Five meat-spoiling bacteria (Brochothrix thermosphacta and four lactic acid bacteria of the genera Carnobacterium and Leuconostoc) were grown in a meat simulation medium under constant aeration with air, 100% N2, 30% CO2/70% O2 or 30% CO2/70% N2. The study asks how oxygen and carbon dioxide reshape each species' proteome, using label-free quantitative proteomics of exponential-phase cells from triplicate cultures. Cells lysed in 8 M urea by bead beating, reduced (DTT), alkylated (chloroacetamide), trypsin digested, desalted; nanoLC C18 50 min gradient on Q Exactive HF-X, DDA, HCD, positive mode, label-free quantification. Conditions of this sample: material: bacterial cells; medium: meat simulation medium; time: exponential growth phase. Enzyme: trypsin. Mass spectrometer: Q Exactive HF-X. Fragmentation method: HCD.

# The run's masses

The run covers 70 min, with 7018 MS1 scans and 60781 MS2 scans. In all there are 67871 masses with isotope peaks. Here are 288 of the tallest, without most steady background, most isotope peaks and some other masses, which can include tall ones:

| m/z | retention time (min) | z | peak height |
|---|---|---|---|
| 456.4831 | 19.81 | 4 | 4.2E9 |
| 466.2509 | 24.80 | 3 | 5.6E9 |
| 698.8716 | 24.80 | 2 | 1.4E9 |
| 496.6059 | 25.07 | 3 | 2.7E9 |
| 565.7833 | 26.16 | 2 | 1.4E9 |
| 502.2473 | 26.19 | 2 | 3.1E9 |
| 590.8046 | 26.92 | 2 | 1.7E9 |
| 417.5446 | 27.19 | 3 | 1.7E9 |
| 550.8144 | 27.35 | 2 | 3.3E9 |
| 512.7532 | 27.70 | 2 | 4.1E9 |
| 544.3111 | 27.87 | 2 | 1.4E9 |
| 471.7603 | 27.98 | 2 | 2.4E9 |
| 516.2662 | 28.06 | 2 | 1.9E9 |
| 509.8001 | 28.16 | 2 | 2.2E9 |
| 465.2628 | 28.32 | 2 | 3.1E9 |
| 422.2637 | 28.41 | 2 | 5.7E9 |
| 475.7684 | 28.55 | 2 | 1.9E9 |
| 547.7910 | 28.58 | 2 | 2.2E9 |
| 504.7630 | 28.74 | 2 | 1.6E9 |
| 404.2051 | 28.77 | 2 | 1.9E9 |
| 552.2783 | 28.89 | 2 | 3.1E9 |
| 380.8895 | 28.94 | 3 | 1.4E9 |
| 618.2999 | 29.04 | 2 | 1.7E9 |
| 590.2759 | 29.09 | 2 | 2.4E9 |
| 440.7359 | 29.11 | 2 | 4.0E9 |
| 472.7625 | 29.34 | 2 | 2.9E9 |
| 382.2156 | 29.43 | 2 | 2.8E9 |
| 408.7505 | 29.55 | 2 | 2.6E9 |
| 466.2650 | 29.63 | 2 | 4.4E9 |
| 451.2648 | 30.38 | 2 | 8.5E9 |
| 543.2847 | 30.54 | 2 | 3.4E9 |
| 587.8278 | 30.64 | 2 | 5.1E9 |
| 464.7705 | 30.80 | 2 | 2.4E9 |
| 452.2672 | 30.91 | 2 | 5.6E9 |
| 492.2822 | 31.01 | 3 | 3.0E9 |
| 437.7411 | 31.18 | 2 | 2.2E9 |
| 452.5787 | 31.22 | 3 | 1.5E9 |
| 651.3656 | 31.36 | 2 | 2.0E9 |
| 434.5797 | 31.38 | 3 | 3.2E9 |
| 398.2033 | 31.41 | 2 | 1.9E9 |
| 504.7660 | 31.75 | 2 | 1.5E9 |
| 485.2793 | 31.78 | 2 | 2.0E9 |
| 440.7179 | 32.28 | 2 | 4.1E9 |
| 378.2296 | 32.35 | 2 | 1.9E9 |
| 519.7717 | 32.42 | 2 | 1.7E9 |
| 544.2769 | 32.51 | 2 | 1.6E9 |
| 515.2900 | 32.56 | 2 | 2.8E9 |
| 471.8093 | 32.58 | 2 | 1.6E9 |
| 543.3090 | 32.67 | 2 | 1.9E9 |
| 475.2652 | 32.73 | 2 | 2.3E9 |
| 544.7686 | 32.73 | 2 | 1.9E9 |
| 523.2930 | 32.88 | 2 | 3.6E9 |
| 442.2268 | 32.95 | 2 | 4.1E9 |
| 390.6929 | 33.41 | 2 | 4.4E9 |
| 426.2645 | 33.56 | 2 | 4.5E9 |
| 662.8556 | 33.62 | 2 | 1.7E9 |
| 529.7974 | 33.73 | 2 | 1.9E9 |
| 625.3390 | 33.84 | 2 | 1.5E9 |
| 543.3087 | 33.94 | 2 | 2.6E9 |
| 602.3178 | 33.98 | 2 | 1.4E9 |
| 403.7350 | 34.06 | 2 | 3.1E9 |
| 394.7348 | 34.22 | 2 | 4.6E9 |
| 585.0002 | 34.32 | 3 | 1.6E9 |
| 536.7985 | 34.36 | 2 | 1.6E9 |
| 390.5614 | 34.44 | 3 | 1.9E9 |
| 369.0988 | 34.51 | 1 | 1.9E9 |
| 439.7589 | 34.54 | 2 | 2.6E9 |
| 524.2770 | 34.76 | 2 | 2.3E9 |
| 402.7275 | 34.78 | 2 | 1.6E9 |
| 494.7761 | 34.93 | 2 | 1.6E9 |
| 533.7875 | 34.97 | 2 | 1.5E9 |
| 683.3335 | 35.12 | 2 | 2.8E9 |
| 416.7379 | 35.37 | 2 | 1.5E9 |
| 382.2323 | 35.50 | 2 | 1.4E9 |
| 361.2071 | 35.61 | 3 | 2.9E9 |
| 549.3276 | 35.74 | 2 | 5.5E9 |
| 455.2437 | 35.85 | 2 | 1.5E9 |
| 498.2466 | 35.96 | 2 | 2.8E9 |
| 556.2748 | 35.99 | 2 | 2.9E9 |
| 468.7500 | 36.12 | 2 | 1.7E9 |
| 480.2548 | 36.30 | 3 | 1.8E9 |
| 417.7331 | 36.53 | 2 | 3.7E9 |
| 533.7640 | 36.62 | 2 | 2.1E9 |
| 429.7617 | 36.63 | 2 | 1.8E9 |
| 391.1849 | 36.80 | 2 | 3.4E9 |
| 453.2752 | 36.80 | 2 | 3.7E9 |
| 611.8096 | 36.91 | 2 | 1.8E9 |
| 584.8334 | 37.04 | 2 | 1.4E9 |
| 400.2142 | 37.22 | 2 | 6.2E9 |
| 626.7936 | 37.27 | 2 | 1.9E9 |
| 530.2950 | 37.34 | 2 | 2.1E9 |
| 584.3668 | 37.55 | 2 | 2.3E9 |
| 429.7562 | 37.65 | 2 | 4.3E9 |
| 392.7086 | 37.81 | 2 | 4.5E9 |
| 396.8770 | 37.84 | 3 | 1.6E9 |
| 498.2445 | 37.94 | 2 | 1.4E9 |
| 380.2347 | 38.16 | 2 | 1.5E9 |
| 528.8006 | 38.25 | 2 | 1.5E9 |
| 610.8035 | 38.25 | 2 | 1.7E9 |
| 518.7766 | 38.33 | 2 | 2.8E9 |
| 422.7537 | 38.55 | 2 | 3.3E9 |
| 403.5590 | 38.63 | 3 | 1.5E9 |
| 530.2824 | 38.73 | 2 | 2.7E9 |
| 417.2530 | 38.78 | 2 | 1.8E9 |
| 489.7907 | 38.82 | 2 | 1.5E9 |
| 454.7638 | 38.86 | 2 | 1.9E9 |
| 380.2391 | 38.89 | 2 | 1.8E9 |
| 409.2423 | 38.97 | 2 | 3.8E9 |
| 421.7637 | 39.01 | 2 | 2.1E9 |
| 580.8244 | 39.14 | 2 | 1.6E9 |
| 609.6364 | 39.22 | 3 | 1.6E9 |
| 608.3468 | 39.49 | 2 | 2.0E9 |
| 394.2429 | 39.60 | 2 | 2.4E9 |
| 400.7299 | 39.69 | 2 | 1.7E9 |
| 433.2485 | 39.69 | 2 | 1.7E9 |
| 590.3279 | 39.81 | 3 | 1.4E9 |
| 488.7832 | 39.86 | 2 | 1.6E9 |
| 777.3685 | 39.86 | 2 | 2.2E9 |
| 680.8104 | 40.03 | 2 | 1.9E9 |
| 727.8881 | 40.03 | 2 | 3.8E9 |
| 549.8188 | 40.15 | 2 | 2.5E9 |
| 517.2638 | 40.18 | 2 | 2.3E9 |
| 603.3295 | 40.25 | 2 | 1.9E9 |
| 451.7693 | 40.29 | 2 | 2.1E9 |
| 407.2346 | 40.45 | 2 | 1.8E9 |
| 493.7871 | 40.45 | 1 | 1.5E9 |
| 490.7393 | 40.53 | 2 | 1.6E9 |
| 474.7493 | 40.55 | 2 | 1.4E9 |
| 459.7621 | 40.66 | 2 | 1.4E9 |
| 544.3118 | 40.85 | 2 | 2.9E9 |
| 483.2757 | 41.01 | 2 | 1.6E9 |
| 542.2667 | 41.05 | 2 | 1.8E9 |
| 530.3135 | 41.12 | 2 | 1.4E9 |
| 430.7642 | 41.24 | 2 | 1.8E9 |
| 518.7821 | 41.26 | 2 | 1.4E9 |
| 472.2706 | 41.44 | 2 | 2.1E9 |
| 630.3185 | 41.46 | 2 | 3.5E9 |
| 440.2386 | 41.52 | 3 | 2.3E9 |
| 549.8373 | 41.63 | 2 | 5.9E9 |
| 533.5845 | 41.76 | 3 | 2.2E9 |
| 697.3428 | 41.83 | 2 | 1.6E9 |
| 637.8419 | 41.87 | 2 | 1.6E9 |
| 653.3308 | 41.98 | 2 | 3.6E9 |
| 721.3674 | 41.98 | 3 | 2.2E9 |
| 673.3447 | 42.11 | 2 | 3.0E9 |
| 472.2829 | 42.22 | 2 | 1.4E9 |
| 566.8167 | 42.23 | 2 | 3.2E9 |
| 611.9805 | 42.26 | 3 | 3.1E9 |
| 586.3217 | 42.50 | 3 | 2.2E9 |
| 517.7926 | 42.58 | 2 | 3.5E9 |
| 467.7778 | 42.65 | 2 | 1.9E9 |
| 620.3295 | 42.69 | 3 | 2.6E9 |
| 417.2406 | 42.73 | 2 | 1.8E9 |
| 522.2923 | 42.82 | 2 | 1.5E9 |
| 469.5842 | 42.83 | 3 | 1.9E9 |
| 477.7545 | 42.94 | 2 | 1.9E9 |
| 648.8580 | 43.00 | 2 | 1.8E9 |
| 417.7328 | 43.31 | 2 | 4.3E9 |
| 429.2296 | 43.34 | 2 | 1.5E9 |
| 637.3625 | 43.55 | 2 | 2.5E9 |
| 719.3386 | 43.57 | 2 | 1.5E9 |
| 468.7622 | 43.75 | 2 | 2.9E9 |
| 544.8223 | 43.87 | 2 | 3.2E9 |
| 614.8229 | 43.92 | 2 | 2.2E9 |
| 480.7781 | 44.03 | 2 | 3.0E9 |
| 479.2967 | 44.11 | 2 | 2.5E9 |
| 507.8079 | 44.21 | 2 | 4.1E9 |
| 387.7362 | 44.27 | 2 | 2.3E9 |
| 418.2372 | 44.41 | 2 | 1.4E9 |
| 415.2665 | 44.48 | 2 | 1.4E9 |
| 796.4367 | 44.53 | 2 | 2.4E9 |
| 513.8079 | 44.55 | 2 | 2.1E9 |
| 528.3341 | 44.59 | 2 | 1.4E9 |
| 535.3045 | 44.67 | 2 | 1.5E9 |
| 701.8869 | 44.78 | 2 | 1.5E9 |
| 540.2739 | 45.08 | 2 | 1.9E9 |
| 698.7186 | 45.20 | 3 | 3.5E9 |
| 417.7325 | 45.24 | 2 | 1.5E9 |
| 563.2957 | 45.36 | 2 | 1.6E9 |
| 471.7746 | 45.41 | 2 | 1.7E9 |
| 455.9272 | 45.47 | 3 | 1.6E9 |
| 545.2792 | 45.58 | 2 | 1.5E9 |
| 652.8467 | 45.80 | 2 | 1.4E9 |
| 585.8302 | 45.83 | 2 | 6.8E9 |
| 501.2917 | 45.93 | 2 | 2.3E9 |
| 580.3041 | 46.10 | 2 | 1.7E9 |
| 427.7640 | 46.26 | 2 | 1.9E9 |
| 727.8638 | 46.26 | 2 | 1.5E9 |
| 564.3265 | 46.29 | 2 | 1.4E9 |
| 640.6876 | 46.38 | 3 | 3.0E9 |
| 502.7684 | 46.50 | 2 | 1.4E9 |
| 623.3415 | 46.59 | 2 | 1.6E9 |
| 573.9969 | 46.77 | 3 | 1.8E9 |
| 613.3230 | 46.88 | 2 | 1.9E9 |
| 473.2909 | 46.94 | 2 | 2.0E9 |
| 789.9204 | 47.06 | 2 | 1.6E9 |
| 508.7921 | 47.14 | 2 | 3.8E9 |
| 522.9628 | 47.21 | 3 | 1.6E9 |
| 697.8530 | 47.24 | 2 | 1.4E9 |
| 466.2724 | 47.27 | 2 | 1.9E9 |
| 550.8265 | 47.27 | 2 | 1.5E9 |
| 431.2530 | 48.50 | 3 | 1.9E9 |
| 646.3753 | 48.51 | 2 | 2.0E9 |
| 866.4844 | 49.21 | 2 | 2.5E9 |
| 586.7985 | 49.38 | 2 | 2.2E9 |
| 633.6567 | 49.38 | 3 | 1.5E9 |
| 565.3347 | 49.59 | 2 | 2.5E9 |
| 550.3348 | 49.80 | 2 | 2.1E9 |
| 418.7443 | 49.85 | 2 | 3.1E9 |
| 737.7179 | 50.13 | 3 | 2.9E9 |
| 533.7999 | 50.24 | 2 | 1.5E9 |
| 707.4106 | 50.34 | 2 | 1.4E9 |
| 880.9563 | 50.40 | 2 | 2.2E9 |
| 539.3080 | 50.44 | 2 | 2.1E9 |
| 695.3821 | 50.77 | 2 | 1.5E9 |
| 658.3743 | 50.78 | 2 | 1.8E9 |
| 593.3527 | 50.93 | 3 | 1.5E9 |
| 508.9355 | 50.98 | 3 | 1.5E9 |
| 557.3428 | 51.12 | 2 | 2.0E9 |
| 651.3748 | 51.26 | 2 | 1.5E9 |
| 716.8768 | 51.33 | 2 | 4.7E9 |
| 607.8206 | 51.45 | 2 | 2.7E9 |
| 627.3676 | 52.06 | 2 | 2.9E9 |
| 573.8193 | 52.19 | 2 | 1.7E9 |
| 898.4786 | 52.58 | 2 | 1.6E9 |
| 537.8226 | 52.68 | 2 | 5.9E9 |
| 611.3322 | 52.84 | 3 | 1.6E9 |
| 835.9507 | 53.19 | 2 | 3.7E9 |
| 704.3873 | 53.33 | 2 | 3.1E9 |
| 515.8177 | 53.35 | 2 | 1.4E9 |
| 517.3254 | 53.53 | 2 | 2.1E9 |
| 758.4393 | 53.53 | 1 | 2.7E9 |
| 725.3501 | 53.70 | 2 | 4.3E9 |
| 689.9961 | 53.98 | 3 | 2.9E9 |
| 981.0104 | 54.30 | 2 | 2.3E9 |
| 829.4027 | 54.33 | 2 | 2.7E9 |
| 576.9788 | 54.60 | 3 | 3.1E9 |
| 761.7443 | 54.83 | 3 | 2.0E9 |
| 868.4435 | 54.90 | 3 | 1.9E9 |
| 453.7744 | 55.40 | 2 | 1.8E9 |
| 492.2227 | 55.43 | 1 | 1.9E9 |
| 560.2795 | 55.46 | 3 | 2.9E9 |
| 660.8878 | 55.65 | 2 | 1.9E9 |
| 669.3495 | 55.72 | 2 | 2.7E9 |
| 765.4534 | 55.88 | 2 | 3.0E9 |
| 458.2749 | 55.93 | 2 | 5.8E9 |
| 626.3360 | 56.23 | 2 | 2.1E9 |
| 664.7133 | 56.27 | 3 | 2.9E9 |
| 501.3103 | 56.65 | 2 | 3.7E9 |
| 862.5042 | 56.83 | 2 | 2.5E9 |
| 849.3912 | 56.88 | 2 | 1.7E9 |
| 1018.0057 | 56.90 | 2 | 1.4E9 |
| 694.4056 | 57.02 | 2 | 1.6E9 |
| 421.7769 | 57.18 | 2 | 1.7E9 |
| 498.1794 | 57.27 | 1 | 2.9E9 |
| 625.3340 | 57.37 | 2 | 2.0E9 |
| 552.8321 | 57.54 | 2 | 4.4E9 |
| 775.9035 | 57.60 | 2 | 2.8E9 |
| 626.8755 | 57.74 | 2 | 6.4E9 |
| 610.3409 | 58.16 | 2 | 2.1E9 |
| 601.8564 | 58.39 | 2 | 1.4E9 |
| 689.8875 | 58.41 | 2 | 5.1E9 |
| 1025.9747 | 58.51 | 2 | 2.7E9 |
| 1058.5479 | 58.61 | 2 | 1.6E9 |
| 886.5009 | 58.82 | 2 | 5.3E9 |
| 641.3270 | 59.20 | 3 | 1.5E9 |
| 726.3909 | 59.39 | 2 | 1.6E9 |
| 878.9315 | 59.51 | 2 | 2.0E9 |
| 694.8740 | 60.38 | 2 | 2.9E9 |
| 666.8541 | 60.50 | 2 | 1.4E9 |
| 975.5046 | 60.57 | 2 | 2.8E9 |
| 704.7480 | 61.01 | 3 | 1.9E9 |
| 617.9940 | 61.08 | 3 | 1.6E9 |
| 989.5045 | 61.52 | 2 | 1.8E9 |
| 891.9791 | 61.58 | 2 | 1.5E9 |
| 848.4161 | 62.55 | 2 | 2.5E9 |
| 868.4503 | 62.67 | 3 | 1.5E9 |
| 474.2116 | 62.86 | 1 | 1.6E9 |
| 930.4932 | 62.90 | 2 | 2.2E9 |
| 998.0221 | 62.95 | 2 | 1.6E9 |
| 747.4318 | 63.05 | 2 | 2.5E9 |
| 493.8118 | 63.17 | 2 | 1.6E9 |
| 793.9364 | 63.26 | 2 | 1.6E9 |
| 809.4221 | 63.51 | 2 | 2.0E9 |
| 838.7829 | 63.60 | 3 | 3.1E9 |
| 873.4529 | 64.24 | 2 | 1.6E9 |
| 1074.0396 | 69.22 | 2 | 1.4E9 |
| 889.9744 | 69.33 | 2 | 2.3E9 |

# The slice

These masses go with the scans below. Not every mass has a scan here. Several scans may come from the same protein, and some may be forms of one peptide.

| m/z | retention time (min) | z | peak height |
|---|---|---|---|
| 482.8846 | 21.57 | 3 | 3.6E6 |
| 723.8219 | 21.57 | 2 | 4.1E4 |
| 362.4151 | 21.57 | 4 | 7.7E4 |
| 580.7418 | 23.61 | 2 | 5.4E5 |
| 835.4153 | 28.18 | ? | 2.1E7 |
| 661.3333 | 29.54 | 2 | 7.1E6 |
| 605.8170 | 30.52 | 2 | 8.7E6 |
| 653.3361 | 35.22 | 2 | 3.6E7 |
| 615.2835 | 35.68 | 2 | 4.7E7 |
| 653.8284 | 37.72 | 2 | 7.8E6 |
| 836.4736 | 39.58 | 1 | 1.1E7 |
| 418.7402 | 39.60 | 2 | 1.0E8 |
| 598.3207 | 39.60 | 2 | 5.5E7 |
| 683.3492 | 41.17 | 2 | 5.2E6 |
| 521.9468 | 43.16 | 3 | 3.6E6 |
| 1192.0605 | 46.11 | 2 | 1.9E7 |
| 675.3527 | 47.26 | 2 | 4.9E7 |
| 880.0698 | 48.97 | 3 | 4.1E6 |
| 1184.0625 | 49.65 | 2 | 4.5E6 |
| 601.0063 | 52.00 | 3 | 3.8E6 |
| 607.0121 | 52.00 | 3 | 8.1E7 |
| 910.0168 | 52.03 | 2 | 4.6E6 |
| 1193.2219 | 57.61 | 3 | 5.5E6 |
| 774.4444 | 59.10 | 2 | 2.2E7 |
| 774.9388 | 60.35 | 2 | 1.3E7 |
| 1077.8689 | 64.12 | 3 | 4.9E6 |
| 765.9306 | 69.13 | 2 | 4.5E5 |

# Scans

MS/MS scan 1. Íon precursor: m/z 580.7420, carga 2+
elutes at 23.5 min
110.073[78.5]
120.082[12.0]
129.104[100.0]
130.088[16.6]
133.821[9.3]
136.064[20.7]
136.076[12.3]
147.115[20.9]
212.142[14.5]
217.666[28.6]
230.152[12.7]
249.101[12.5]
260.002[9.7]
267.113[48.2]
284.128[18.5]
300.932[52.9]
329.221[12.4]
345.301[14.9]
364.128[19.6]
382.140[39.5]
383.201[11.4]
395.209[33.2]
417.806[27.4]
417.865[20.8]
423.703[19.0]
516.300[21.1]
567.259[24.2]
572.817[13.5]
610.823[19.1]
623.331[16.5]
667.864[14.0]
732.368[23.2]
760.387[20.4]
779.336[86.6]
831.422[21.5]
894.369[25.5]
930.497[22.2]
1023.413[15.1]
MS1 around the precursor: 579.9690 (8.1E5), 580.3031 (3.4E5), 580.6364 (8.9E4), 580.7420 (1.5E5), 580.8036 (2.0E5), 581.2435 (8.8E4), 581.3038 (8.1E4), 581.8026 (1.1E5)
Fragment ions:
395.209	y3 +YGR
567.259	y5 +GD
779.336	y7 +PN(+0.98)
894.369	y8 +D
1023.413	y9 +E
267.113	b2 +HE
382.140	b3 +D
249.101	b2-H2O
364.128	b3-H2O
110.073	H immonium
136.076	Y immonium
Top candidate: HEDPN(+0.98)GDYGR (firm, 98%)
From: LCP family protein (KII88_01235, A0AB35FXX9)

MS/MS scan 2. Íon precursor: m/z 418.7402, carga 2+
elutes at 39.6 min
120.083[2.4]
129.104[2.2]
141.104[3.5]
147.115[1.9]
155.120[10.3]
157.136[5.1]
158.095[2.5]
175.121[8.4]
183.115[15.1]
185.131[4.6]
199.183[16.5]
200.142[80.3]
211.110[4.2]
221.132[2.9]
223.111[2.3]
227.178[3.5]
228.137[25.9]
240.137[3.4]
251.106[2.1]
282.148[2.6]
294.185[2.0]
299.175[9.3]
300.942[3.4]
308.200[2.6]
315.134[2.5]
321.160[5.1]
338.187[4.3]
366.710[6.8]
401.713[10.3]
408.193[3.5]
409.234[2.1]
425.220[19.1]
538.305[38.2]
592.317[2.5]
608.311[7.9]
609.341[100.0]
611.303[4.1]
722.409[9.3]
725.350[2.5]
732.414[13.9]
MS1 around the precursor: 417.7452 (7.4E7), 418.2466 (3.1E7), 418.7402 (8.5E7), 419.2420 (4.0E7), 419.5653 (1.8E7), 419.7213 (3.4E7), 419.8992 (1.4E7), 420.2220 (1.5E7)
Fragment ions:
175.121	y1 +R
338.187	y2 +Y
425.220	y3 +S
538.305	y4 +L
609.341	y5 +A
228.137	b2 +NL
299.175	b3 +A
158.095	y1-NH3
321.160	y2-NH3
408.193	y3-NH3
592.317	y5-NH3
211.110	b2-NH3
282.148	b3-NH3
200.142	a2
157.136	internal LA-CO
185.131	internal LA
223.111	internal SY-CO
251.106	internal SY
Top candidate: NLALSYR (firm, 99%)
From: LCP family protein (KII88_01235, A0AB35FXX9)

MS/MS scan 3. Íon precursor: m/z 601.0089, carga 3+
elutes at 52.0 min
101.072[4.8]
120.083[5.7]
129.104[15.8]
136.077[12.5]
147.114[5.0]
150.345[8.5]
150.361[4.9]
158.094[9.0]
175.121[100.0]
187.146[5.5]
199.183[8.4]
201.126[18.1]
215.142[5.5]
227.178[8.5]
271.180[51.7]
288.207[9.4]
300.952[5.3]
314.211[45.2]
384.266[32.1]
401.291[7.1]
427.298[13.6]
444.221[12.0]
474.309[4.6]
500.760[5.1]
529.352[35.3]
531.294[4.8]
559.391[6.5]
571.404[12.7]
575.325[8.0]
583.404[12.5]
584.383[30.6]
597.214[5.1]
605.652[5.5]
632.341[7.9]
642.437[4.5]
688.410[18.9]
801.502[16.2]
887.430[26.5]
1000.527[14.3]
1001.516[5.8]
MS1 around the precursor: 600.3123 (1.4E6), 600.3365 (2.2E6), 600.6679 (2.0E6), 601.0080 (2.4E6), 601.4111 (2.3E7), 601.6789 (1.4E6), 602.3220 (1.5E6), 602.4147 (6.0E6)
Fragment ions:
175.121	y1 +R
531.294	y5
632.341	y6 +T
887.430	y9 +GT(-18.01)D
444.221	y9²⁺
1000.527	y10 +L
500.760	y10²⁺
575.325	b5
688.410	b6 +L
801.502	b7 +L
158.094	y1-NH3
136.077	Y immonium
Top candidate: KPVSYLLLGT(-18.01)DTGELGR (speculative, 25%) / KPVSYLLLGTD(-18.01)TGELGR (speculative, 15%) / none of these (tentative, 60%)
From: LCP family protein (KII88_01235, A0AB35FXX9), if the peptide is right

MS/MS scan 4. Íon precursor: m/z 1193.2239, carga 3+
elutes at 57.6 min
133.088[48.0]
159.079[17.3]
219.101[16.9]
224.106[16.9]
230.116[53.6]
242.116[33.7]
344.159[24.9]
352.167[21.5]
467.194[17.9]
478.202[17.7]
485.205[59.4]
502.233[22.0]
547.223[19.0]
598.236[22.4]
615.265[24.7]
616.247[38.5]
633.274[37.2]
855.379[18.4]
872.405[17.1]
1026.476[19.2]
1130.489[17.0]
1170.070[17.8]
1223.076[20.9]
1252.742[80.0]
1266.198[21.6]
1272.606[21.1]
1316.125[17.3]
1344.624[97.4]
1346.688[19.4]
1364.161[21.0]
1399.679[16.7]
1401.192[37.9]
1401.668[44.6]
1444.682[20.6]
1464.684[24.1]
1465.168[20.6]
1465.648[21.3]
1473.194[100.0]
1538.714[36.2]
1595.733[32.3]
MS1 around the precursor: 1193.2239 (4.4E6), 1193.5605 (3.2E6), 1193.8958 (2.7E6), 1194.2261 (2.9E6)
Fragment ions:
219.101	y2 +AE
478.202	y4 +QM
1130.489	y10
1223.076	y21²⁺
1272.606	y22²⁺ +V
1316.125	y23²⁺ +S
1344.624	y24²⁺ +G
1401.192	y25²⁺ +L
1444.682	y26²⁺ +S
1473.194	y27²⁺ +G
1538.714	y28²⁺ +M
1595.733	y29²⁺ +N
159.079	b2 +GT
502.233	b5 +TQN
633.274	b6 +M
1464.684	y27-NH3²⁺
242.116	b3-H2O
485.205	b5-NH3
615.265	b6-H2O
616.247	b6-NH3
872.405	b9-H2O
230.116	internal TQ
344.159	internal TQN
352.167	internal VHD
Top candidate: GTTQNMGSLGSVEVMNQTEIDRVHDAISEQMAE (good, 90%)
From: LCP family protein (KII88_01235, A0AB35FXX9)

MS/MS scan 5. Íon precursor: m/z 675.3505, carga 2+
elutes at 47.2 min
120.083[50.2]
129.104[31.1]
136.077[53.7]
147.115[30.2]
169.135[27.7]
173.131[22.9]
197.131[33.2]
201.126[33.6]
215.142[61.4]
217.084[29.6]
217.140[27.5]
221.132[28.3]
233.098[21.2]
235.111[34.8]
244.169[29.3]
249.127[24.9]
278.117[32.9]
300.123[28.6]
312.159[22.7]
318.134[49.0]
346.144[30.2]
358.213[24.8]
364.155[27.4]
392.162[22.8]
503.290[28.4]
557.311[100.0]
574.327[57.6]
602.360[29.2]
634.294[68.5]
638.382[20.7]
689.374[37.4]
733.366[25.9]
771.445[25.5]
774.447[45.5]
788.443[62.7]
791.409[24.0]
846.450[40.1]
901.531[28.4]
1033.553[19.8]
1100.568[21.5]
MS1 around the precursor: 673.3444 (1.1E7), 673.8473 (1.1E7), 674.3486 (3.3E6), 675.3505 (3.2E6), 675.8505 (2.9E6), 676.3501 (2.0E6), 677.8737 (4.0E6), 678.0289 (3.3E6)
Fragment ions:
147.115	y1 +K
244.169	y2 +P
358.213	y3 +N
689.374	y6 +MTV
788.443	y7 +V
901.531	y8 +I
217.084	b2 +TD
318.134	b3 +T
129.104	y1-H2O
300.123	b3-H2O
Top candidate: TDTMIVMTVNPK (firm, 99%)
From: LCP family protein (KII88_01235, A0AB35FXX9)

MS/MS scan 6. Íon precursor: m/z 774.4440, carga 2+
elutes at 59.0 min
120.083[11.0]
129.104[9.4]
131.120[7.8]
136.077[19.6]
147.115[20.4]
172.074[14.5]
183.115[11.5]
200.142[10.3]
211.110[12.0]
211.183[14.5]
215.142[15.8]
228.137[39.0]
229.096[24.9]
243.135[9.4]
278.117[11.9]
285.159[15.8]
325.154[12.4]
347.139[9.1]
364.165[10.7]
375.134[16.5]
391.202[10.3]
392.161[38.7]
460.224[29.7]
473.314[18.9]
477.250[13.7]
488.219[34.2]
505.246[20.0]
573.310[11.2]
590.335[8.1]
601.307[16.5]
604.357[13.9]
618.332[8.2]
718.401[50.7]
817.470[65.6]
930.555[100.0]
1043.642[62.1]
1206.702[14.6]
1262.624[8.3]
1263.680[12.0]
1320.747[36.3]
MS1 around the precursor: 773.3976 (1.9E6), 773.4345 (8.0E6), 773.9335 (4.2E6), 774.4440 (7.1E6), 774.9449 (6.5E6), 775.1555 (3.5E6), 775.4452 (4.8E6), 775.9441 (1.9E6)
Fragment ions:
147.115	y1 +K
473.314	y5
604.357	y6 +M
718.401	y7 +N
817.470	y8 +V
930.555	y9 +L
1043.642	y10 +I
1206.702	y11 +Y
1320.747	y13 +GG
228.137	b2 +IN
285.159	b3 +G
505.246	b5 +GY
618.332	b6 +I
129.104	y1-H2O
211.110	b2-NH3
325.154	b4-NH3
488.219	b5-NH3
601.307	b6-NH3
200.142	a2
477.250	a5
590.335	a6
172.074	internal NG
229.096	internal NGG
278.117	internal GGY
391.202	internal GGYI
392.161	internal NGGY
136.077	Y immonium
Top candidate: INGGYILVNMGGLVK (firm, 98%)
From: LCP family protein (KII88_01235, A0AB35FXX9)

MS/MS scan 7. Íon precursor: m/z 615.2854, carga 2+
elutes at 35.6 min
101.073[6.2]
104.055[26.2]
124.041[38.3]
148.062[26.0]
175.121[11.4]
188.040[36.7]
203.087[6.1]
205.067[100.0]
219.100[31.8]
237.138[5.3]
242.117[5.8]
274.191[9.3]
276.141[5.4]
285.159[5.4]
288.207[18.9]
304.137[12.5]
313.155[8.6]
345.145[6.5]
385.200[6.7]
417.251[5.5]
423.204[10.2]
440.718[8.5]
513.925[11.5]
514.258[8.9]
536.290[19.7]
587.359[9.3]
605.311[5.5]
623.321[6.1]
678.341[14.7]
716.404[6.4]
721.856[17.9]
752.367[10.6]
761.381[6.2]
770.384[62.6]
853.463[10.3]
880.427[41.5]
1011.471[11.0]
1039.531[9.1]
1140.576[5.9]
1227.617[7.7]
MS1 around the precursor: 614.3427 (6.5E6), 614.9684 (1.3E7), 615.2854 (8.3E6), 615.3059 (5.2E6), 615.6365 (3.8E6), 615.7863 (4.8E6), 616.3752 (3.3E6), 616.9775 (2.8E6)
Fragment ions:
148.062	y1 +E
219.100	y2 +A
237.138	b2 +VH
423.204	b4 +DA
536.290	b5 +I
623.321	b6 +S
752.367	b7 +E
880.427	b8 +Q
440.718	b8²⁺
1011.471	b9 +M
605.311	b6-H2O
345.145	internal SEQ
101.073	Q immonium
104.055	M immonium
Top candidate: VHDAISEQMAE (firm, 99%)
From: LCP family protein (KII88_01235, A0AB35FXX9)
Apparently also in the isolation window: GM(+15.99)VPSGASTGEHEAVELR [z=3] - y1 175.121, b2 205.067, y2 288.207, b3 304.137, y3 417.251, y5 587.359, y6 716.404, y7 853.463, y9 1039.531, y10 1140.576, y11 1227.617

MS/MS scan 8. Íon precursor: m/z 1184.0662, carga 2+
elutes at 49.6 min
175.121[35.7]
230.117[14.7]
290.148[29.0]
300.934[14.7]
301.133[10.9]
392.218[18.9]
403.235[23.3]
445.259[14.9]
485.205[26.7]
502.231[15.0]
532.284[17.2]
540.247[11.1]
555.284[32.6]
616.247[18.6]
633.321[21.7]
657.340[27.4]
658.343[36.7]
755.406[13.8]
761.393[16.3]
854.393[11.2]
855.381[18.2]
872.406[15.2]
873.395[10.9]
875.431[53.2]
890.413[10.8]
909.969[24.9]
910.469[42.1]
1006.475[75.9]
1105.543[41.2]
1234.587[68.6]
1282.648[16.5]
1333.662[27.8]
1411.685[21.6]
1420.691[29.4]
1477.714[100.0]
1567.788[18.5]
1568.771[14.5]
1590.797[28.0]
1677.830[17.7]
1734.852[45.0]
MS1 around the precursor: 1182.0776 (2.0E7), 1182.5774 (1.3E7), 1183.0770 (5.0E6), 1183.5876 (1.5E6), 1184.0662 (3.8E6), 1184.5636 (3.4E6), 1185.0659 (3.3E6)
Fragment ions:
175.121	y1 +R
290.148	y2 +D
403.235	y3 +I
532.284	y4 +E
633.321	y5 +T
761.393	y6 +Q
875.431	y7 +N
1006.475	y8 +M
1105.543	y9 +V
1234.587	y10 +E
1333.662	y11 +V
1420.691	y12 +S
1477.714	y13 +G
1590.797	y14 +L
1677.830	y15 +S
1734.852	y16 +G
502.231	b5
890.413	b9
485.205	b5-NH3
616.247	b6-NH3
872.406	b9-H2O
873.395	b9-NH3
230.117	internal TQ
Top candidate: GTTQNMGSLGSVEVMNQTEIDR (firm, 99%)
From: LCP family protein (KII88_01235, A0AB35FXX9)

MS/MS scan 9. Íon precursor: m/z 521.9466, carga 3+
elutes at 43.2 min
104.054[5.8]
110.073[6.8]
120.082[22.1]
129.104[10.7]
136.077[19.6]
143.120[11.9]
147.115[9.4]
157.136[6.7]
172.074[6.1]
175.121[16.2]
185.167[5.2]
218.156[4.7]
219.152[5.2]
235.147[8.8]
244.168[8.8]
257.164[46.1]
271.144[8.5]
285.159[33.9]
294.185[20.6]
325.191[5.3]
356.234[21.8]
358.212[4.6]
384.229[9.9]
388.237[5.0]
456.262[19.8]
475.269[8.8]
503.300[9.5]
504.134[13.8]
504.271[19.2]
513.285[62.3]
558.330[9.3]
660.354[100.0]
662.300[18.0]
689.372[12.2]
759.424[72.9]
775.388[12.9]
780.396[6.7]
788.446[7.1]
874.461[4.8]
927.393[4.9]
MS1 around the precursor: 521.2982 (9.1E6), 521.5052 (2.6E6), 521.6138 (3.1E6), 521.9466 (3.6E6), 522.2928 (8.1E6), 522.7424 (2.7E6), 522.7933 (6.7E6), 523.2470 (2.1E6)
Fragment ions:
147.115	y1 +K
244.168	y2 +P
358.212	y3 +N
558.330	y5 +TV
689.372	y6 +M
788.446	y7 +V
662.300	b6
775.388	b7 +I
874.461	b8 +V
129.104	y1-H2O
104.054	M immonium
Top candidate: GRTDTMIVMTVNPK via the M+1 peak (good, 90%)
From: LCP family protein (KII88_01235, A0AB35FXX9)

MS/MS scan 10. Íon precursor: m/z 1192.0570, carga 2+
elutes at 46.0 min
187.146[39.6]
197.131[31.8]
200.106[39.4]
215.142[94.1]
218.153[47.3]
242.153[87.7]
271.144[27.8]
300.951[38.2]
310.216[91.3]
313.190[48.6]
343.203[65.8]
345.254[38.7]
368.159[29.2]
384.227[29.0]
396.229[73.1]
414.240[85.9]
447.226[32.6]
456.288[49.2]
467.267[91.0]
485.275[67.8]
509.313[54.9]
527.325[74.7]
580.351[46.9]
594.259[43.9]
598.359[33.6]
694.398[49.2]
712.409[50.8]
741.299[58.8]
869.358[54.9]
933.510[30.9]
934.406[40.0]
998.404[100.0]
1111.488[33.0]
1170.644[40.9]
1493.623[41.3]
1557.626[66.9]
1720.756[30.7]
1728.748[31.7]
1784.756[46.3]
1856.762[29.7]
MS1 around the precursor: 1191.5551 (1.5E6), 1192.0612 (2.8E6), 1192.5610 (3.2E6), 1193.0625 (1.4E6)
Fragment ions: none
Top candidate: GTTQNMGSLGSVEVM(+15.99)NQTEIDR (speculative, 35%) / GTTQNM(+15.99)GSLGSVEVMNQTEIDR (speculative, 20%) / none of these (tentative, 45%)
From: LCP family protein (KII88_01235, A0AB35FXX9), if the peptide is right

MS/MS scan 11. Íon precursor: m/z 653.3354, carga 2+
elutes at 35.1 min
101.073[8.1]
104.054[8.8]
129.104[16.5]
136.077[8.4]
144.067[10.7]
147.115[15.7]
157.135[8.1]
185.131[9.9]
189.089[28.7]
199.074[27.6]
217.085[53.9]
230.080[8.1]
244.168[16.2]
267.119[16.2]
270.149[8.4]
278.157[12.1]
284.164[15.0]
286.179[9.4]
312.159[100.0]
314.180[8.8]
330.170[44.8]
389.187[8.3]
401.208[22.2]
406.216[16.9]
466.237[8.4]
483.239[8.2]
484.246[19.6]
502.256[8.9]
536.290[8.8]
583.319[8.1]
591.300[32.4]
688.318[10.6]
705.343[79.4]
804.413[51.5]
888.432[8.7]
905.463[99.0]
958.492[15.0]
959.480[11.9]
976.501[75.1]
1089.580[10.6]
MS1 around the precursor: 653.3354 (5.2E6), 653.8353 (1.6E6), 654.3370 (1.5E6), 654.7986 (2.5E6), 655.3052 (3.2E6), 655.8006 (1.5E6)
Fragment ions:
147.115	y1 +K
278.157	y2 +M
406.216	y3 +Q
591.300	y5 +GQ
705.343	y6 +N
804.413	y7 +V
905.463	y8 +T
976.501	y9 +A
1089.580	y10 +L
217.085	b2 +DT
330.170	b3 +L
401.208	b4 +A
502.256	b5 +T
129.104	y1-H2O
389.187	y3-NH3
688.318	y6-NH3
888.432	y8-NH3
958.492	y9-H2O
959.480	y9-NH3
536.290	y10-H2O²⁺
199.074	b2-H2O
312.159	b3-H2O
484.246	b5-H2O
583.319	b6-H2O
189.089	a2
157.135	internal LA-CO
185.131	internal LA
286.179	internal TLA
101.073	Q immonium
104.054	M immonium
Top candidate: DTLATVNGQQMK (firm, 99%)
From: LCP family protein (KII88_01235, A0AB35FXX9)

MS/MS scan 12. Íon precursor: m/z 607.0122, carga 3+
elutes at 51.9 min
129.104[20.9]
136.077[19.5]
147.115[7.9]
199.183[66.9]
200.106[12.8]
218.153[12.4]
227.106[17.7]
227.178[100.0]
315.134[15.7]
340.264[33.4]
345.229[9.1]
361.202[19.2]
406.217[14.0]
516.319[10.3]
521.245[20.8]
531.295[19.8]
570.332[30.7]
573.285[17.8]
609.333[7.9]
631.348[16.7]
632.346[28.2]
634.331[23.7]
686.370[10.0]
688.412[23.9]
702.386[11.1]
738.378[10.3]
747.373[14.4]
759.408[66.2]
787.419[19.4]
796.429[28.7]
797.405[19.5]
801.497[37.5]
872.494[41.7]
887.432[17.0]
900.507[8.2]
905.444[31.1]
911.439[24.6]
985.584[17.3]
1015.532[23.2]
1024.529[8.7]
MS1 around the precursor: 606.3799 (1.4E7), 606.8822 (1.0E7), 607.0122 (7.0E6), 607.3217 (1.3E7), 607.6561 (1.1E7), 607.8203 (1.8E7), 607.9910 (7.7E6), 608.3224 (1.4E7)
Fragment ions:
345.229	y3 +LGR
531.295	y5 +GE
632.346	y6 +T
747.373	y7 +D
905.444	y9 +GT
688.412	b6
801.497	b7 +L
887.432	y9-H2O
340.264	internal LLL
136.077	Y immonium
Top candidate: KPVSYLLLGTDTGELGR (good, 90%)
From: LCP family protein (KII88_01235, A0AB35FXX9)
Apparently also in the isolation window: AQDLTLPDWR [z=2] - b2 200.106, b3 315.134, y2 361.202, y4 573.285, y5 686.370, y6 787.419, y7 900.507, y8 1015.532

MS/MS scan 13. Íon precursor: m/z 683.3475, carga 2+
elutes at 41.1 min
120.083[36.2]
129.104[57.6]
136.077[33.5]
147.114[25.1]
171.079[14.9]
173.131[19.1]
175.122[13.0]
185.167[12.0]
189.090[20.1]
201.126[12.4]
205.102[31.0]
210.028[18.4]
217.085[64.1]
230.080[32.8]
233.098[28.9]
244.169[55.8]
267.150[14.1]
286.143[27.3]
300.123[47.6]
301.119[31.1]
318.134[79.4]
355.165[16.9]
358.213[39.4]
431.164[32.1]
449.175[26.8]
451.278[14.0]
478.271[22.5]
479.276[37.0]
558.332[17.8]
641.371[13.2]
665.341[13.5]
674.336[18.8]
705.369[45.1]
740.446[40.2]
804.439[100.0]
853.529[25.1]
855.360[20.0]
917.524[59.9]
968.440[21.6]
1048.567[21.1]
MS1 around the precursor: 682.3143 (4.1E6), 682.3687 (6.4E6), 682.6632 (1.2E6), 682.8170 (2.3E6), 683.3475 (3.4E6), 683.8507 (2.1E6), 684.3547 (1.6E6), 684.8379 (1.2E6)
Against scan 5, this peptide measures about 15.99 Da heavier. Recurring here: scan 5's b2, b3, y1, y2 and y3. Shifted by that mass: that scan's y6 to 705.369, y7 to 804.439, y8 to 917.524.
Fragment ions:
147.114	y1 +K
244.169	y2 +P
358.213	y3 +N
558.332	y5 +TV
705.369	y6 +M(+15.99)
804.439	y7 +V
917.524	y8 +I
1048.567	y9 +M
217.085	b2 +TD
318.134	b3 +T
449.175	b4 +M
129.104	y1-H2O
641.371	y6-CH4SO
853.529	y8-CH4SO
300.123	b3-H2O
431.164	b4-H2O
189.090	a2
173.131	internal TV-CO
201.126	internal TV
205.102	internal TM-CO
233.098	internal TM
Top candidate: TDTMIVM(+15.99)TVNPK (firm, 99%)
From: LCP family protein (KII88_01235, A0AB35FXX9)

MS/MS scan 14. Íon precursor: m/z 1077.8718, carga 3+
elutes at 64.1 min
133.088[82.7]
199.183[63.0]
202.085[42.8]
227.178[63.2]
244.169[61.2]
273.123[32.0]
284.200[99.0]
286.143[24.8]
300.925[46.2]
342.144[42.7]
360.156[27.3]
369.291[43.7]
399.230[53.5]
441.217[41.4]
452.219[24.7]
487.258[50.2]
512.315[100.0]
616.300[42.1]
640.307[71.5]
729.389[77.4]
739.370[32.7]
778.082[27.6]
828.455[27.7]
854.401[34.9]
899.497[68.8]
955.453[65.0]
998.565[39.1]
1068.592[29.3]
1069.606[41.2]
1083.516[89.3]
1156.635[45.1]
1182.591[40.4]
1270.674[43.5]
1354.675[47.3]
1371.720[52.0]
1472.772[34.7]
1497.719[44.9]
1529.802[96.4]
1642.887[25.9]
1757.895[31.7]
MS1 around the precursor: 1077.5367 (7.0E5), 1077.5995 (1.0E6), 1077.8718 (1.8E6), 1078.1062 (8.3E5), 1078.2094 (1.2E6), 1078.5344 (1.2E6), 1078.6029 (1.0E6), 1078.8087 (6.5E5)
Fragment ions:
452.219	y4
640.307	y6 +ST
739.370	y7 +V
854.401	y8 +D
955.453	y9 +T
1083.516	y10 +Q
1182.591	y11 +V
1497.719	y14 +SNN
202.085	b2 +NS
273.123	b3 +A
360.156	b4 +S
342.144	b4-H2O
441.217	b5-H2O
Top candidate: NSASVGSLFNDSLLNTLSNNVQTDVSTSSMK via the M+1 peak (good, 85%) / none of these (speculative, 15%)
From: LCP family protein (KII88_01235, A0AB35FXX9)

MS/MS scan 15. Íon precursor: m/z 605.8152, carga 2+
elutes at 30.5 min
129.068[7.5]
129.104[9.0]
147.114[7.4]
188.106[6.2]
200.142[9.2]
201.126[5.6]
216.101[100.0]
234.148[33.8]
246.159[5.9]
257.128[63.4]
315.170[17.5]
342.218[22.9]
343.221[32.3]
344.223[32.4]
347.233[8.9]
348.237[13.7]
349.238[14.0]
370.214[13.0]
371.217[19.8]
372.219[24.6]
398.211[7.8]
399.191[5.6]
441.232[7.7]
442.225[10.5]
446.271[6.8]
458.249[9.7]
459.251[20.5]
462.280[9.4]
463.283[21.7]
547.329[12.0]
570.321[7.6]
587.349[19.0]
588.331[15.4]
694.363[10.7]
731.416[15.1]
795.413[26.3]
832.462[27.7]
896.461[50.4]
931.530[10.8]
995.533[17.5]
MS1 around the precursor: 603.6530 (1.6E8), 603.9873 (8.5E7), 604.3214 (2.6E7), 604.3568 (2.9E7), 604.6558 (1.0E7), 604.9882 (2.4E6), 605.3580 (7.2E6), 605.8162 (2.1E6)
Fragment ions:
246.159	y2 +AR
547.329	y5 +TSI
694.363	y6 +M(+15.99)
795.413	y7 +T
398.211	y7²⁺
896.461	y8 +T
995.533	y9 +V
216.101	b2 +TN
315.170	b3 +V
342.218	y3-NH3
731.416	y7-CH4SO
832.462	y8-CH4SO
931.530	y9-CH4SO
399.191	b4-NH3
188.106	a2
Top candidate: TNVTTM(+15.99)TSIAR (firm, 99%)
From: LCP family protein (KII88_01235, A0AB35FXX9)

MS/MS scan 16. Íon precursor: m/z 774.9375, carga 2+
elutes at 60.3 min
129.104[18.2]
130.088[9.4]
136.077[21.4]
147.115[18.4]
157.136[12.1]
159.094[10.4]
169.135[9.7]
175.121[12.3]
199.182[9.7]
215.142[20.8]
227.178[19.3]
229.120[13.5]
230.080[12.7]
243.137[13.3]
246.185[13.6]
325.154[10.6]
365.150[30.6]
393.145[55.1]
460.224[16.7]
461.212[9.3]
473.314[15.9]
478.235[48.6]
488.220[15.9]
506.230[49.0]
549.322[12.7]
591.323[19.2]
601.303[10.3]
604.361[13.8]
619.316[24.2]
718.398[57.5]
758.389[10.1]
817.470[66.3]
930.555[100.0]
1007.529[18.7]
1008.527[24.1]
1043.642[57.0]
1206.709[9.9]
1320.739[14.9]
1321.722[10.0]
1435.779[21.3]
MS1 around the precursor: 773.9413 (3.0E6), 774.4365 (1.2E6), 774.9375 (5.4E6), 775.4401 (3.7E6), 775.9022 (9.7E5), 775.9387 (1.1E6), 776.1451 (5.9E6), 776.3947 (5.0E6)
Against scan 6, the neutral mass is about 0.99 Da heavier. Shared peaks include that scan's y5, y6, y7, y8, y9, y10, y11 and y13. Shifted by that mass: that scan's b2 to 229.120, b5 to 506.230, b6 to 619.316.
Fragment ions:
147.115	y1 +K
246.185	y2 +V
473.314	y5 +GGL
604.361	y6 +M
718.398	y7 +N
817.470	y8 +V
930.555	y9 +L
1043.642	y10 +I
1206.709	y11 +Y
1320.739	y13 +GG
1435.779	y14 +N(+0.98)
229.120	b2 +IN(+0.98)
506.230	b5 +GGY
619.316	b6 +I
129.104	y1-H2O
130.088	y1-NH3
325.154	b4-H2O
488.220	b5-H2O
601.303	b6-H2O
478.235	a5
591.323	a6
199.182	internal IL-CO
227.178	internal IL
230.080	internal N(+0.98)GG
393.145	internal N(+0.98)GGY
136.077	Y immonium
Top candidate: IN(+0.98)GGYILVNMGGLVK (firm, 99%)
From: LCP family protein (KII88_01235, A0AB35FXX9)

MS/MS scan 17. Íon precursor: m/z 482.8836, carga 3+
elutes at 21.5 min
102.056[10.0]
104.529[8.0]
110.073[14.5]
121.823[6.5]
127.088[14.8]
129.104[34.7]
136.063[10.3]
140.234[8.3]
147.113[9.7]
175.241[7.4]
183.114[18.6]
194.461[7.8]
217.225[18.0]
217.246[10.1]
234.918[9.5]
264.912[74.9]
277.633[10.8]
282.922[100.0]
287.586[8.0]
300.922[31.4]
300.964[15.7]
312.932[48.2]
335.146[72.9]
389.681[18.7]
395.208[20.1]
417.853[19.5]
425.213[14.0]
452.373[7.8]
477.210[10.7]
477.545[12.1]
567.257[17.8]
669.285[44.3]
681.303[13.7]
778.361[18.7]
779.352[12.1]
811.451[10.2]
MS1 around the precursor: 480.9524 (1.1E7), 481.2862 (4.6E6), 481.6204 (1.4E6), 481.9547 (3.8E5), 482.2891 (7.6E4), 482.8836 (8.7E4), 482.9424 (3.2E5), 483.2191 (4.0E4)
Fragment ions:
395.208	y3 +YGR
567.257	y5 +GD
681.303	y6 +N
778.361	y7 +P
389.681	y7²⁺
425.213	b3 +MRH
277.633	b4²⁺ +E
669.285	b5 +D
335.146	b5²⁺
477.210	p-NH3³⁺
102.056	E immonium
110.073	H immonium
477.545	p-NH3³⁺+i
Top candidate: MRHEDPNGDYGR (firm, 99%)
From: LCP family protein (KII88_01235, A0AB35FXX9)

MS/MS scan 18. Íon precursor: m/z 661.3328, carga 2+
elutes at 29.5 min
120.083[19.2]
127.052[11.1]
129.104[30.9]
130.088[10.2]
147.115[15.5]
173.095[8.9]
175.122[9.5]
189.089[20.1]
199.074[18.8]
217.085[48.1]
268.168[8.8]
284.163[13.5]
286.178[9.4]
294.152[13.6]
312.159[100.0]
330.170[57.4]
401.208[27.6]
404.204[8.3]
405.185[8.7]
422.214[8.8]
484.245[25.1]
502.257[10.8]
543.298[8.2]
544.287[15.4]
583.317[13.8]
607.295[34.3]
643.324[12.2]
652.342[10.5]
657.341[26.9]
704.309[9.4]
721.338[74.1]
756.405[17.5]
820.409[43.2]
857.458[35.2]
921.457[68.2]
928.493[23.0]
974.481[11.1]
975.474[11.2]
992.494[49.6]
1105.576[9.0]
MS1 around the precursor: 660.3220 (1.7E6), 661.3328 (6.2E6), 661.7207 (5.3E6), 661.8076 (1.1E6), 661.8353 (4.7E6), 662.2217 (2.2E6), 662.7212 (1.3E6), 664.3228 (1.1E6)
Against scan 11, this peptide measures about 15.99 Da heavier. Recurring here: that scan's b2, b3, b4, b5 and y1. Shifted by that mass: that scan's y2 to 294.152, y3 to 422.214, y5 to 607.295, y6 to 721.338, y7 to 820.409.
Fragment ions:
147.115	y1 +K
294.152	y2 +M(+15.99)
422.214	y3 +Q
607.295	y5 +GQ
721.338	y6 +N
820.409	y7 +V
921.457	y8 +T
992.494	y9 +A
1105.576	y10 +L
217.085	b2 +DT
330.170	b3 +L
401.208	b4 +A
502.257	b5 +T
129.104	y1-H2O
130.088	y1-NH3
404.204	y3-H2O
405.185	y3-NH3
543.298	y5-CH4SO
657.341	y6-CH4SO
704.309	y6-NH3
756.405	y7-CH4SO
857.458	y8-CH4SO
928.493	y9-CH4SO
974.481	y9-H2O
975.474	y9-NH3
544.287	y10-H2O²⁺
199.074	b2-H2O
312.159	b3-H2O
484.245	b5-H2O
583.317	b6-H2O
189.089	a2
173.095	internal AT
268.168	internal TLA-H2O
286.178	internal TLA
Top candidate: DTLATVNGQQM(+15.99)K (firm, 99%)
From: LCP family protein (KII88_01235, A0AB35FXX9)

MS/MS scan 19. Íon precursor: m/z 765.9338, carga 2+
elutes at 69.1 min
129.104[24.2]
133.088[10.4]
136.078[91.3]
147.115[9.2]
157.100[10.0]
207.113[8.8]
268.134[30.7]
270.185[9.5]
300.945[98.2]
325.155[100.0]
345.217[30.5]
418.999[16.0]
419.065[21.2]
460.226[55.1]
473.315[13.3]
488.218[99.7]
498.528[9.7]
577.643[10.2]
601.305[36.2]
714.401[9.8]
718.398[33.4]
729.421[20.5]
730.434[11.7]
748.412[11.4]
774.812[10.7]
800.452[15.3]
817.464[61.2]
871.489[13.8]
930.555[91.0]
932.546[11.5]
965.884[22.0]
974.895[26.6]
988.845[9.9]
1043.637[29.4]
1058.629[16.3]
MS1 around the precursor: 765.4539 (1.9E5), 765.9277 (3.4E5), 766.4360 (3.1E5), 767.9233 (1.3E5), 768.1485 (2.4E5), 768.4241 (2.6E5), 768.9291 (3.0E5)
Relative to scan 6, the neutral mass is about 17.02 Da lighter. Shared peaks include that scan's y1, y5, y7, y8, y9 and y10. Moved by the same mass: that scan's b3 to 268.134, b5 to 488.218, b6 to 601.305.
Fragment ions:
147.115	y1 +K
473.315	y5
718.398	y7 +NM
817.464	y8 +V
930.555	y9 +L
1043.637	y10 +I
268.134	b3 +IN(-17.03)G
325.155	b4 +G
488.218	b5 +Y
601.305	b6 +I
714.401	b7 +L
129.104	y1-H2O
800.452	y8-NH3
460.226	a5
270.185	internal GLV
136.078	Y immonium
Top candidate: IN(-17.03)GGYILVNMGGLVK (fair, 70%) / none of these (speculative, 30%)
From: LCP family protein (KII88_01235, A0AB35FXX9), if the peptide is right

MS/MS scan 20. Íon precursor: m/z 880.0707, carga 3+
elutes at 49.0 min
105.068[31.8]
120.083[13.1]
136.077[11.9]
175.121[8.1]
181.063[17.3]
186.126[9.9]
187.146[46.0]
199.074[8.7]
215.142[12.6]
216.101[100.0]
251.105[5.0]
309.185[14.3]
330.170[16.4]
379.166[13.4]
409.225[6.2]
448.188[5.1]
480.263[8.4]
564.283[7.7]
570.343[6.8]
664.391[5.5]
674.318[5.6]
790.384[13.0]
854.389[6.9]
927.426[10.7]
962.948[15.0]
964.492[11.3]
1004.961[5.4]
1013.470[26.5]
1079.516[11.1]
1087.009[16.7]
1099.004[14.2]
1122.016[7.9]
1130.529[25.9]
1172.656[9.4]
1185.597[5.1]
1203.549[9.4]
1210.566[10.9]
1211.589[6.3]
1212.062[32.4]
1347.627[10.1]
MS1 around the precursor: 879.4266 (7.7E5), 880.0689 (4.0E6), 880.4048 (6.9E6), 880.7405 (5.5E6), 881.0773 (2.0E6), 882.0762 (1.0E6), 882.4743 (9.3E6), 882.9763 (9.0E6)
Fragment ions:
175.121	y1 +R
409.225	y3 +FS
480.263	y4 +A
664.391	y6 +AL
964.492	y9 +GNE
1079.516	y10 +D
1210.566	y11 +M
1347.627	y12 +H
674.318	y12²⁺
927.426	y16²⁺
962.948	y17²⁺ +A
1013.470	y18²⁺ +T
1087.009	y19²⁺ +F
1130.529	y20²⁺ +S
1212.062	y21²⁺ +Y
216.101	b2 +SQ
379.166	b3 +Y
1004.961	y18-NH3²⁺
1122.016	y20-NH3²⁺
1203.549	y21-NH3²⁺
199.074	b2-NH3
448.188	b4-H2O
251.105	internal YS
120.083	F immonium
136.077	Y immonium
Top candidate: SQYSFTANQTYHMDGNEALAFSR (firm, 99%)
From: LCP family protein (KII88_01235, A0AB35FXX9)

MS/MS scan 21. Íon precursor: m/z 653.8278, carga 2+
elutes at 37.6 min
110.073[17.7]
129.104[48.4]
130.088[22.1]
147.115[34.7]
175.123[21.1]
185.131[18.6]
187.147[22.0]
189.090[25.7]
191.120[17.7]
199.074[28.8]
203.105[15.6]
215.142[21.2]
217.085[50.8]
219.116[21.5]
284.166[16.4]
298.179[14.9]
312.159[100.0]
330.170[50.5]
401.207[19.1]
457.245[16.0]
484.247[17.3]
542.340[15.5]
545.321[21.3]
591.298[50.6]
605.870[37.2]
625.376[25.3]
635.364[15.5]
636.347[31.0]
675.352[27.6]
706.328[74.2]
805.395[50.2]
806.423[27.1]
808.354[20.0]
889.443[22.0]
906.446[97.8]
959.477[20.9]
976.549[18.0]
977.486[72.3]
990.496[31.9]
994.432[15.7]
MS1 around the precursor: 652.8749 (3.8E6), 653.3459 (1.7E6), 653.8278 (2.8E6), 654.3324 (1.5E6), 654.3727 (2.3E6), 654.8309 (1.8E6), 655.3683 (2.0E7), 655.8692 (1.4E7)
Against scan 11, the neutral mass is about 0.98 Da heavier. Recurring here: scan 11's b2, b3, b4, y1 and y5. Moved by the same mass: that scan's y6 to 706.328, y7 to 805.395, y8 to 906.446, y9 to 977.486.
Fragment ions:
147.115	y1 +K
591.298	y5
706.328	y6 +N(+0.98)
805.395	y7 +V
906.446	y8 +T
977.486	y9 +A
217.085	b2 +DT
330.170	b3 +L
401.207	b4 +A
129.104	y1-H2O
130.088	y1-NH3
959.477	y9-H2O
199.074	b2-H2O
312.159	b3-H2O
484.247	b5-H2O
189.090	a2
185.131	internal LA
187.147	internal TL-CO
215.142	internal TL
Top candidate: DTLATVN(+0.98)GQQMK (firm, 99%)
From: LCP family protein (KII88_01235, A0AB35FXX9)

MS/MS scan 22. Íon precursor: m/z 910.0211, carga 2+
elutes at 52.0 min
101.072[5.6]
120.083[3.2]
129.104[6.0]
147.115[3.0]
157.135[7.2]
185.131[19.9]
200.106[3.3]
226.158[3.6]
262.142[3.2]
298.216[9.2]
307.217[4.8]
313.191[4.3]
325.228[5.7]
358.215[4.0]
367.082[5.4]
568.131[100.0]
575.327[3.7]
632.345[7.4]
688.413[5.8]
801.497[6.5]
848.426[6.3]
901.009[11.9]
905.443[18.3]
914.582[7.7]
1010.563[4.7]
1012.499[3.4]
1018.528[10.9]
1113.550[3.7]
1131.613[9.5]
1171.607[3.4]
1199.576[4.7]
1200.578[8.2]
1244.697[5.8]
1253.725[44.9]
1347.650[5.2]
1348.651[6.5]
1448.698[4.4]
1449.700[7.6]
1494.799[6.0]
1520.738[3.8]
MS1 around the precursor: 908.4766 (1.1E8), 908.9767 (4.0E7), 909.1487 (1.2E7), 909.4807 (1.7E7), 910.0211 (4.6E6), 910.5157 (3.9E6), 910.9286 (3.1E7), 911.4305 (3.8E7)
The same neutral mass as scan 12, in a different charge state and at about the same time. Recurring here: scan 12's b6, b7, y6 and y9.
Fragment ions:
632.345	y6
848.426	y8 +TD
905.443	y9 +G
1018.528	y10 +L
1131.613	y11 +L
1244.697	y12 +L
1494.799	y14 +SY
226.158	b2 +KP
325.228	b3 +V
575.327	b5 +SY
688.413	b6 +L
801.497	b7 +L
914.582	b8 +L
307.217	b3-H2O
901.009	p-H2O²⁺
Top candidate: KPVSYLLLGTDTGELGR (good, 90%)
From: LCP family protein (KII88_01235, A0AB35FXX9)

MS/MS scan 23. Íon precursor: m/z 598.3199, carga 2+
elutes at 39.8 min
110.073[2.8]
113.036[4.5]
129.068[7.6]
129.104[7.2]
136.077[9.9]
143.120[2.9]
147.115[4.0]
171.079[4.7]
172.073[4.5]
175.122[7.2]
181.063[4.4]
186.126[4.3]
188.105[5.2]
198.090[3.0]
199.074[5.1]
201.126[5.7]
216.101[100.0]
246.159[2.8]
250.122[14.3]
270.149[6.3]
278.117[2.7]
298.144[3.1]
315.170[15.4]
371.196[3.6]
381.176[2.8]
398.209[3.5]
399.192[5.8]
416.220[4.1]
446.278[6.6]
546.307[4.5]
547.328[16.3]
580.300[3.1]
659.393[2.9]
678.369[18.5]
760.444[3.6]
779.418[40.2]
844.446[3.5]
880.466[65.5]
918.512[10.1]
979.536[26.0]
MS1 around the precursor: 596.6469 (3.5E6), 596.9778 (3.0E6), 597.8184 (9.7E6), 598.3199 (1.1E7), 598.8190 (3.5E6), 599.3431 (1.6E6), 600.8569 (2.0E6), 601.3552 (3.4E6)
Fragment ions:
175.122	y1 +R
246.159	y2 +A
446.278	y4 +SI
547.328	y5 +T
678.369	y6 +M
779.418	y7 +T
880.466	y8 +T
979.536	y9 +V
216.101	b2 +TN
315.170	b3 +V
416.220	b4 +T
198.090	b2-H2O
199.074	b2-NH3
298.144	b3-NH3
398.209	b4-H2O
399.192	b4-NH3
188.105	a2
201.126	internal VT
Top candidate: TNVTTMTSIAR via the M+1 peak (firm, 99%)
From: LCP family protein (KII88_01235, A0AB35FXX9)

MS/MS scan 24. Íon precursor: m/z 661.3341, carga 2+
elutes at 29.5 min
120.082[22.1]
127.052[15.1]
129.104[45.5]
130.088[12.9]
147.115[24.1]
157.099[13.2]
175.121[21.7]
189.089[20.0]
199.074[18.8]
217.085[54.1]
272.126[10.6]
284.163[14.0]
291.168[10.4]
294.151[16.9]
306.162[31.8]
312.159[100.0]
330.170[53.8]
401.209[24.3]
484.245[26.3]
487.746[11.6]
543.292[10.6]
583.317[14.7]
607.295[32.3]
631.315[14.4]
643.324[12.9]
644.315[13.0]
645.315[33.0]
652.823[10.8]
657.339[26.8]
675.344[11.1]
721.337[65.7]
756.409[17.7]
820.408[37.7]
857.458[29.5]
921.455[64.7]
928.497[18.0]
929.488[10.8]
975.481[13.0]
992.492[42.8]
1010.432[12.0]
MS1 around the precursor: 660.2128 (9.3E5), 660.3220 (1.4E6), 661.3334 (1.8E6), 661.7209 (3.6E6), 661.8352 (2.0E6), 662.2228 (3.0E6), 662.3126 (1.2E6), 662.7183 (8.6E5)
Same precursor as scan 18 and at about the same time. The peaks in common include that scan's b4, y1, y2, y5, y6, y7, y8 and y9.
Fragment ions:
147.115	y1 +K
294.151	y2 +M(+15.99)
607.295	y5 +GQQ
721.337	y6 +N
820.408	y7 +V
921.455	y8 +T
992.492	y9 +A
217.085	b2 +DT
330.170	b3 +L
401.209	b4 +A
129.104	y1-H2O
130.088	y1-NH3
543.292	y5-CH4SO
657.339	y6-CH4SO
756.409	y7-CH4SO
857.458	y8-CH4SO
928.497	y9-CH4SO
487.746	y9-H2O²⁺
199.074	b2-H2O
312.159	b3-H2O
484.245	b5-H2O
583.317	b6-H2O
189.089	a2
652.823	p-NH3²⁺
Top candidate: DTLATVNGQQM(+15.99)K (firm, 99%)
From: LCP family protein (KII88_01235, A0AB35FXX9)

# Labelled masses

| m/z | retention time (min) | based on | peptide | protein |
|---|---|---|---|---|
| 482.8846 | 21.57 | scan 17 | MRHEDPNGDYGR | LCP family protein (A0AB35FXX9) |
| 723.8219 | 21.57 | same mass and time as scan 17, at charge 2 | MRHEDPNGDYGR | LCP family protein (A0AB35FXX9) |
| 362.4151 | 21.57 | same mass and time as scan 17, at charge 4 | MRHEDPNGDYGR | LCP family protein (A0AB35FXX9) |
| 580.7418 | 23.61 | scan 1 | HEDPN(+0.98)GDYGR | LCP family protein (A0AB35FXX9) |
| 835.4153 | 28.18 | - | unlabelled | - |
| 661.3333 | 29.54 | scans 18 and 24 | DTLATVNGQQM(+15.99)K | LCP family protein (A0AB35FXX9) |
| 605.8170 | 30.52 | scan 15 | TNVTTM(+15.99)TSIAR | LCP family protein (A0AB35FXX9) |
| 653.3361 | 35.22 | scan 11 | DTLATVNGQQMK | LCP family protein (A0AB35FXX9) |
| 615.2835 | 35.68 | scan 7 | VHDAISEQMAE | LCP family protein (A0AB35FXX9) |
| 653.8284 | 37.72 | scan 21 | DTLATVN(+0.98)GQQMK | LCP family protein (A0AB35FXX9) |
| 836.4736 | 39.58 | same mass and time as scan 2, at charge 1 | NLALSYR | LCP family protein (A0AB35FXX9) |
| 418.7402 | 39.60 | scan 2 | NLALSYR | LCP family protein (A0AB35FXX9) |
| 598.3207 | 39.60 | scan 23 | TNVTTMTSIAR via the M+1 peak | LCP family protein (A0AB35FXX9) |
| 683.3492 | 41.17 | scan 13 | TDTMIVM(+15.99)TVNPK | LCP family protein (A0AB35FXX9) |
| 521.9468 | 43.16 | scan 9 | GRTDTMIVMTVNPK via the M+1 peak | LCP family protein (A0AB35FXX9) |
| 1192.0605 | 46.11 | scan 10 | GTTQNMGSLGSVEVM(+15.99)NQTEIDR (only a guess) | LCP family protein (A0AB35FXX9), if the peptide is right |
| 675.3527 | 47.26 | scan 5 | TDTMIVMTVNPK | LCP family protein (A0AB35FXX9) |
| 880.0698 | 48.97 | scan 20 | SQYSFTANQTYHMDGNEALAFSR | LCP family protein (A0AB35FXX9) |
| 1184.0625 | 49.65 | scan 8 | GTTQNMGSLGSVEVMNQTEIDR | LCP family protein (A0AB35FXX9) |
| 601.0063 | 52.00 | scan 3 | KPVSYLLLGT(-18.01)DTGELGR (only a guess) | LCP family protein (A0AB35FXX9), if the peptide is right |
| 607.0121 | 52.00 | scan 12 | KPVSYLLLGTDTGELGR | LCP family protein (A0AB35FXX9) |
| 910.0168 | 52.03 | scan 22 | KPVSYLLLGTDTGELGR | LCP family protein (A0AB35FXX9) |
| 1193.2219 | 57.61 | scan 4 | GTTQNMGSLGSVEVMNQTEIDRVHDAISEQMAE | LCP family protein (A0AB35FXX9) |
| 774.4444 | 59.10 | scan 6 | INGGYILVNMGGLVK | LCP family protein (A0AB35FXX9) |
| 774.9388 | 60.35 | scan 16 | IN(+0.98)GGYILVNMGGLVK | LCP family protein (A0AB35FXX9) |
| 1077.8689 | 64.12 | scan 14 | NSASVGSLFNDSLLNTLSNNVQTDVSTSSMK via the M+1 peak | LCP family protein (A0AB35FXX9) |
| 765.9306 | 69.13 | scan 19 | IN(-17.03)GGYILVNMGGLVK (uncertain) | LCP family protein (A0AB35FXX9), if the peptide is right |

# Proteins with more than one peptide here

- Scans 1, 2, 4, 5, 6, 7, 8, 9, 11, 12, 13, 14, 15, 16, 17, 18, 20, 21, 22, 23 and 24: 14 peptides of LCP family protein (KII88_01235, A0AB35FXX9). These scans cover residues 74-90, 94-130, 155-169, 198-232, 246-283 and 296-328 of its 328 residues. Scans 3, 10 and 19 may belong here too.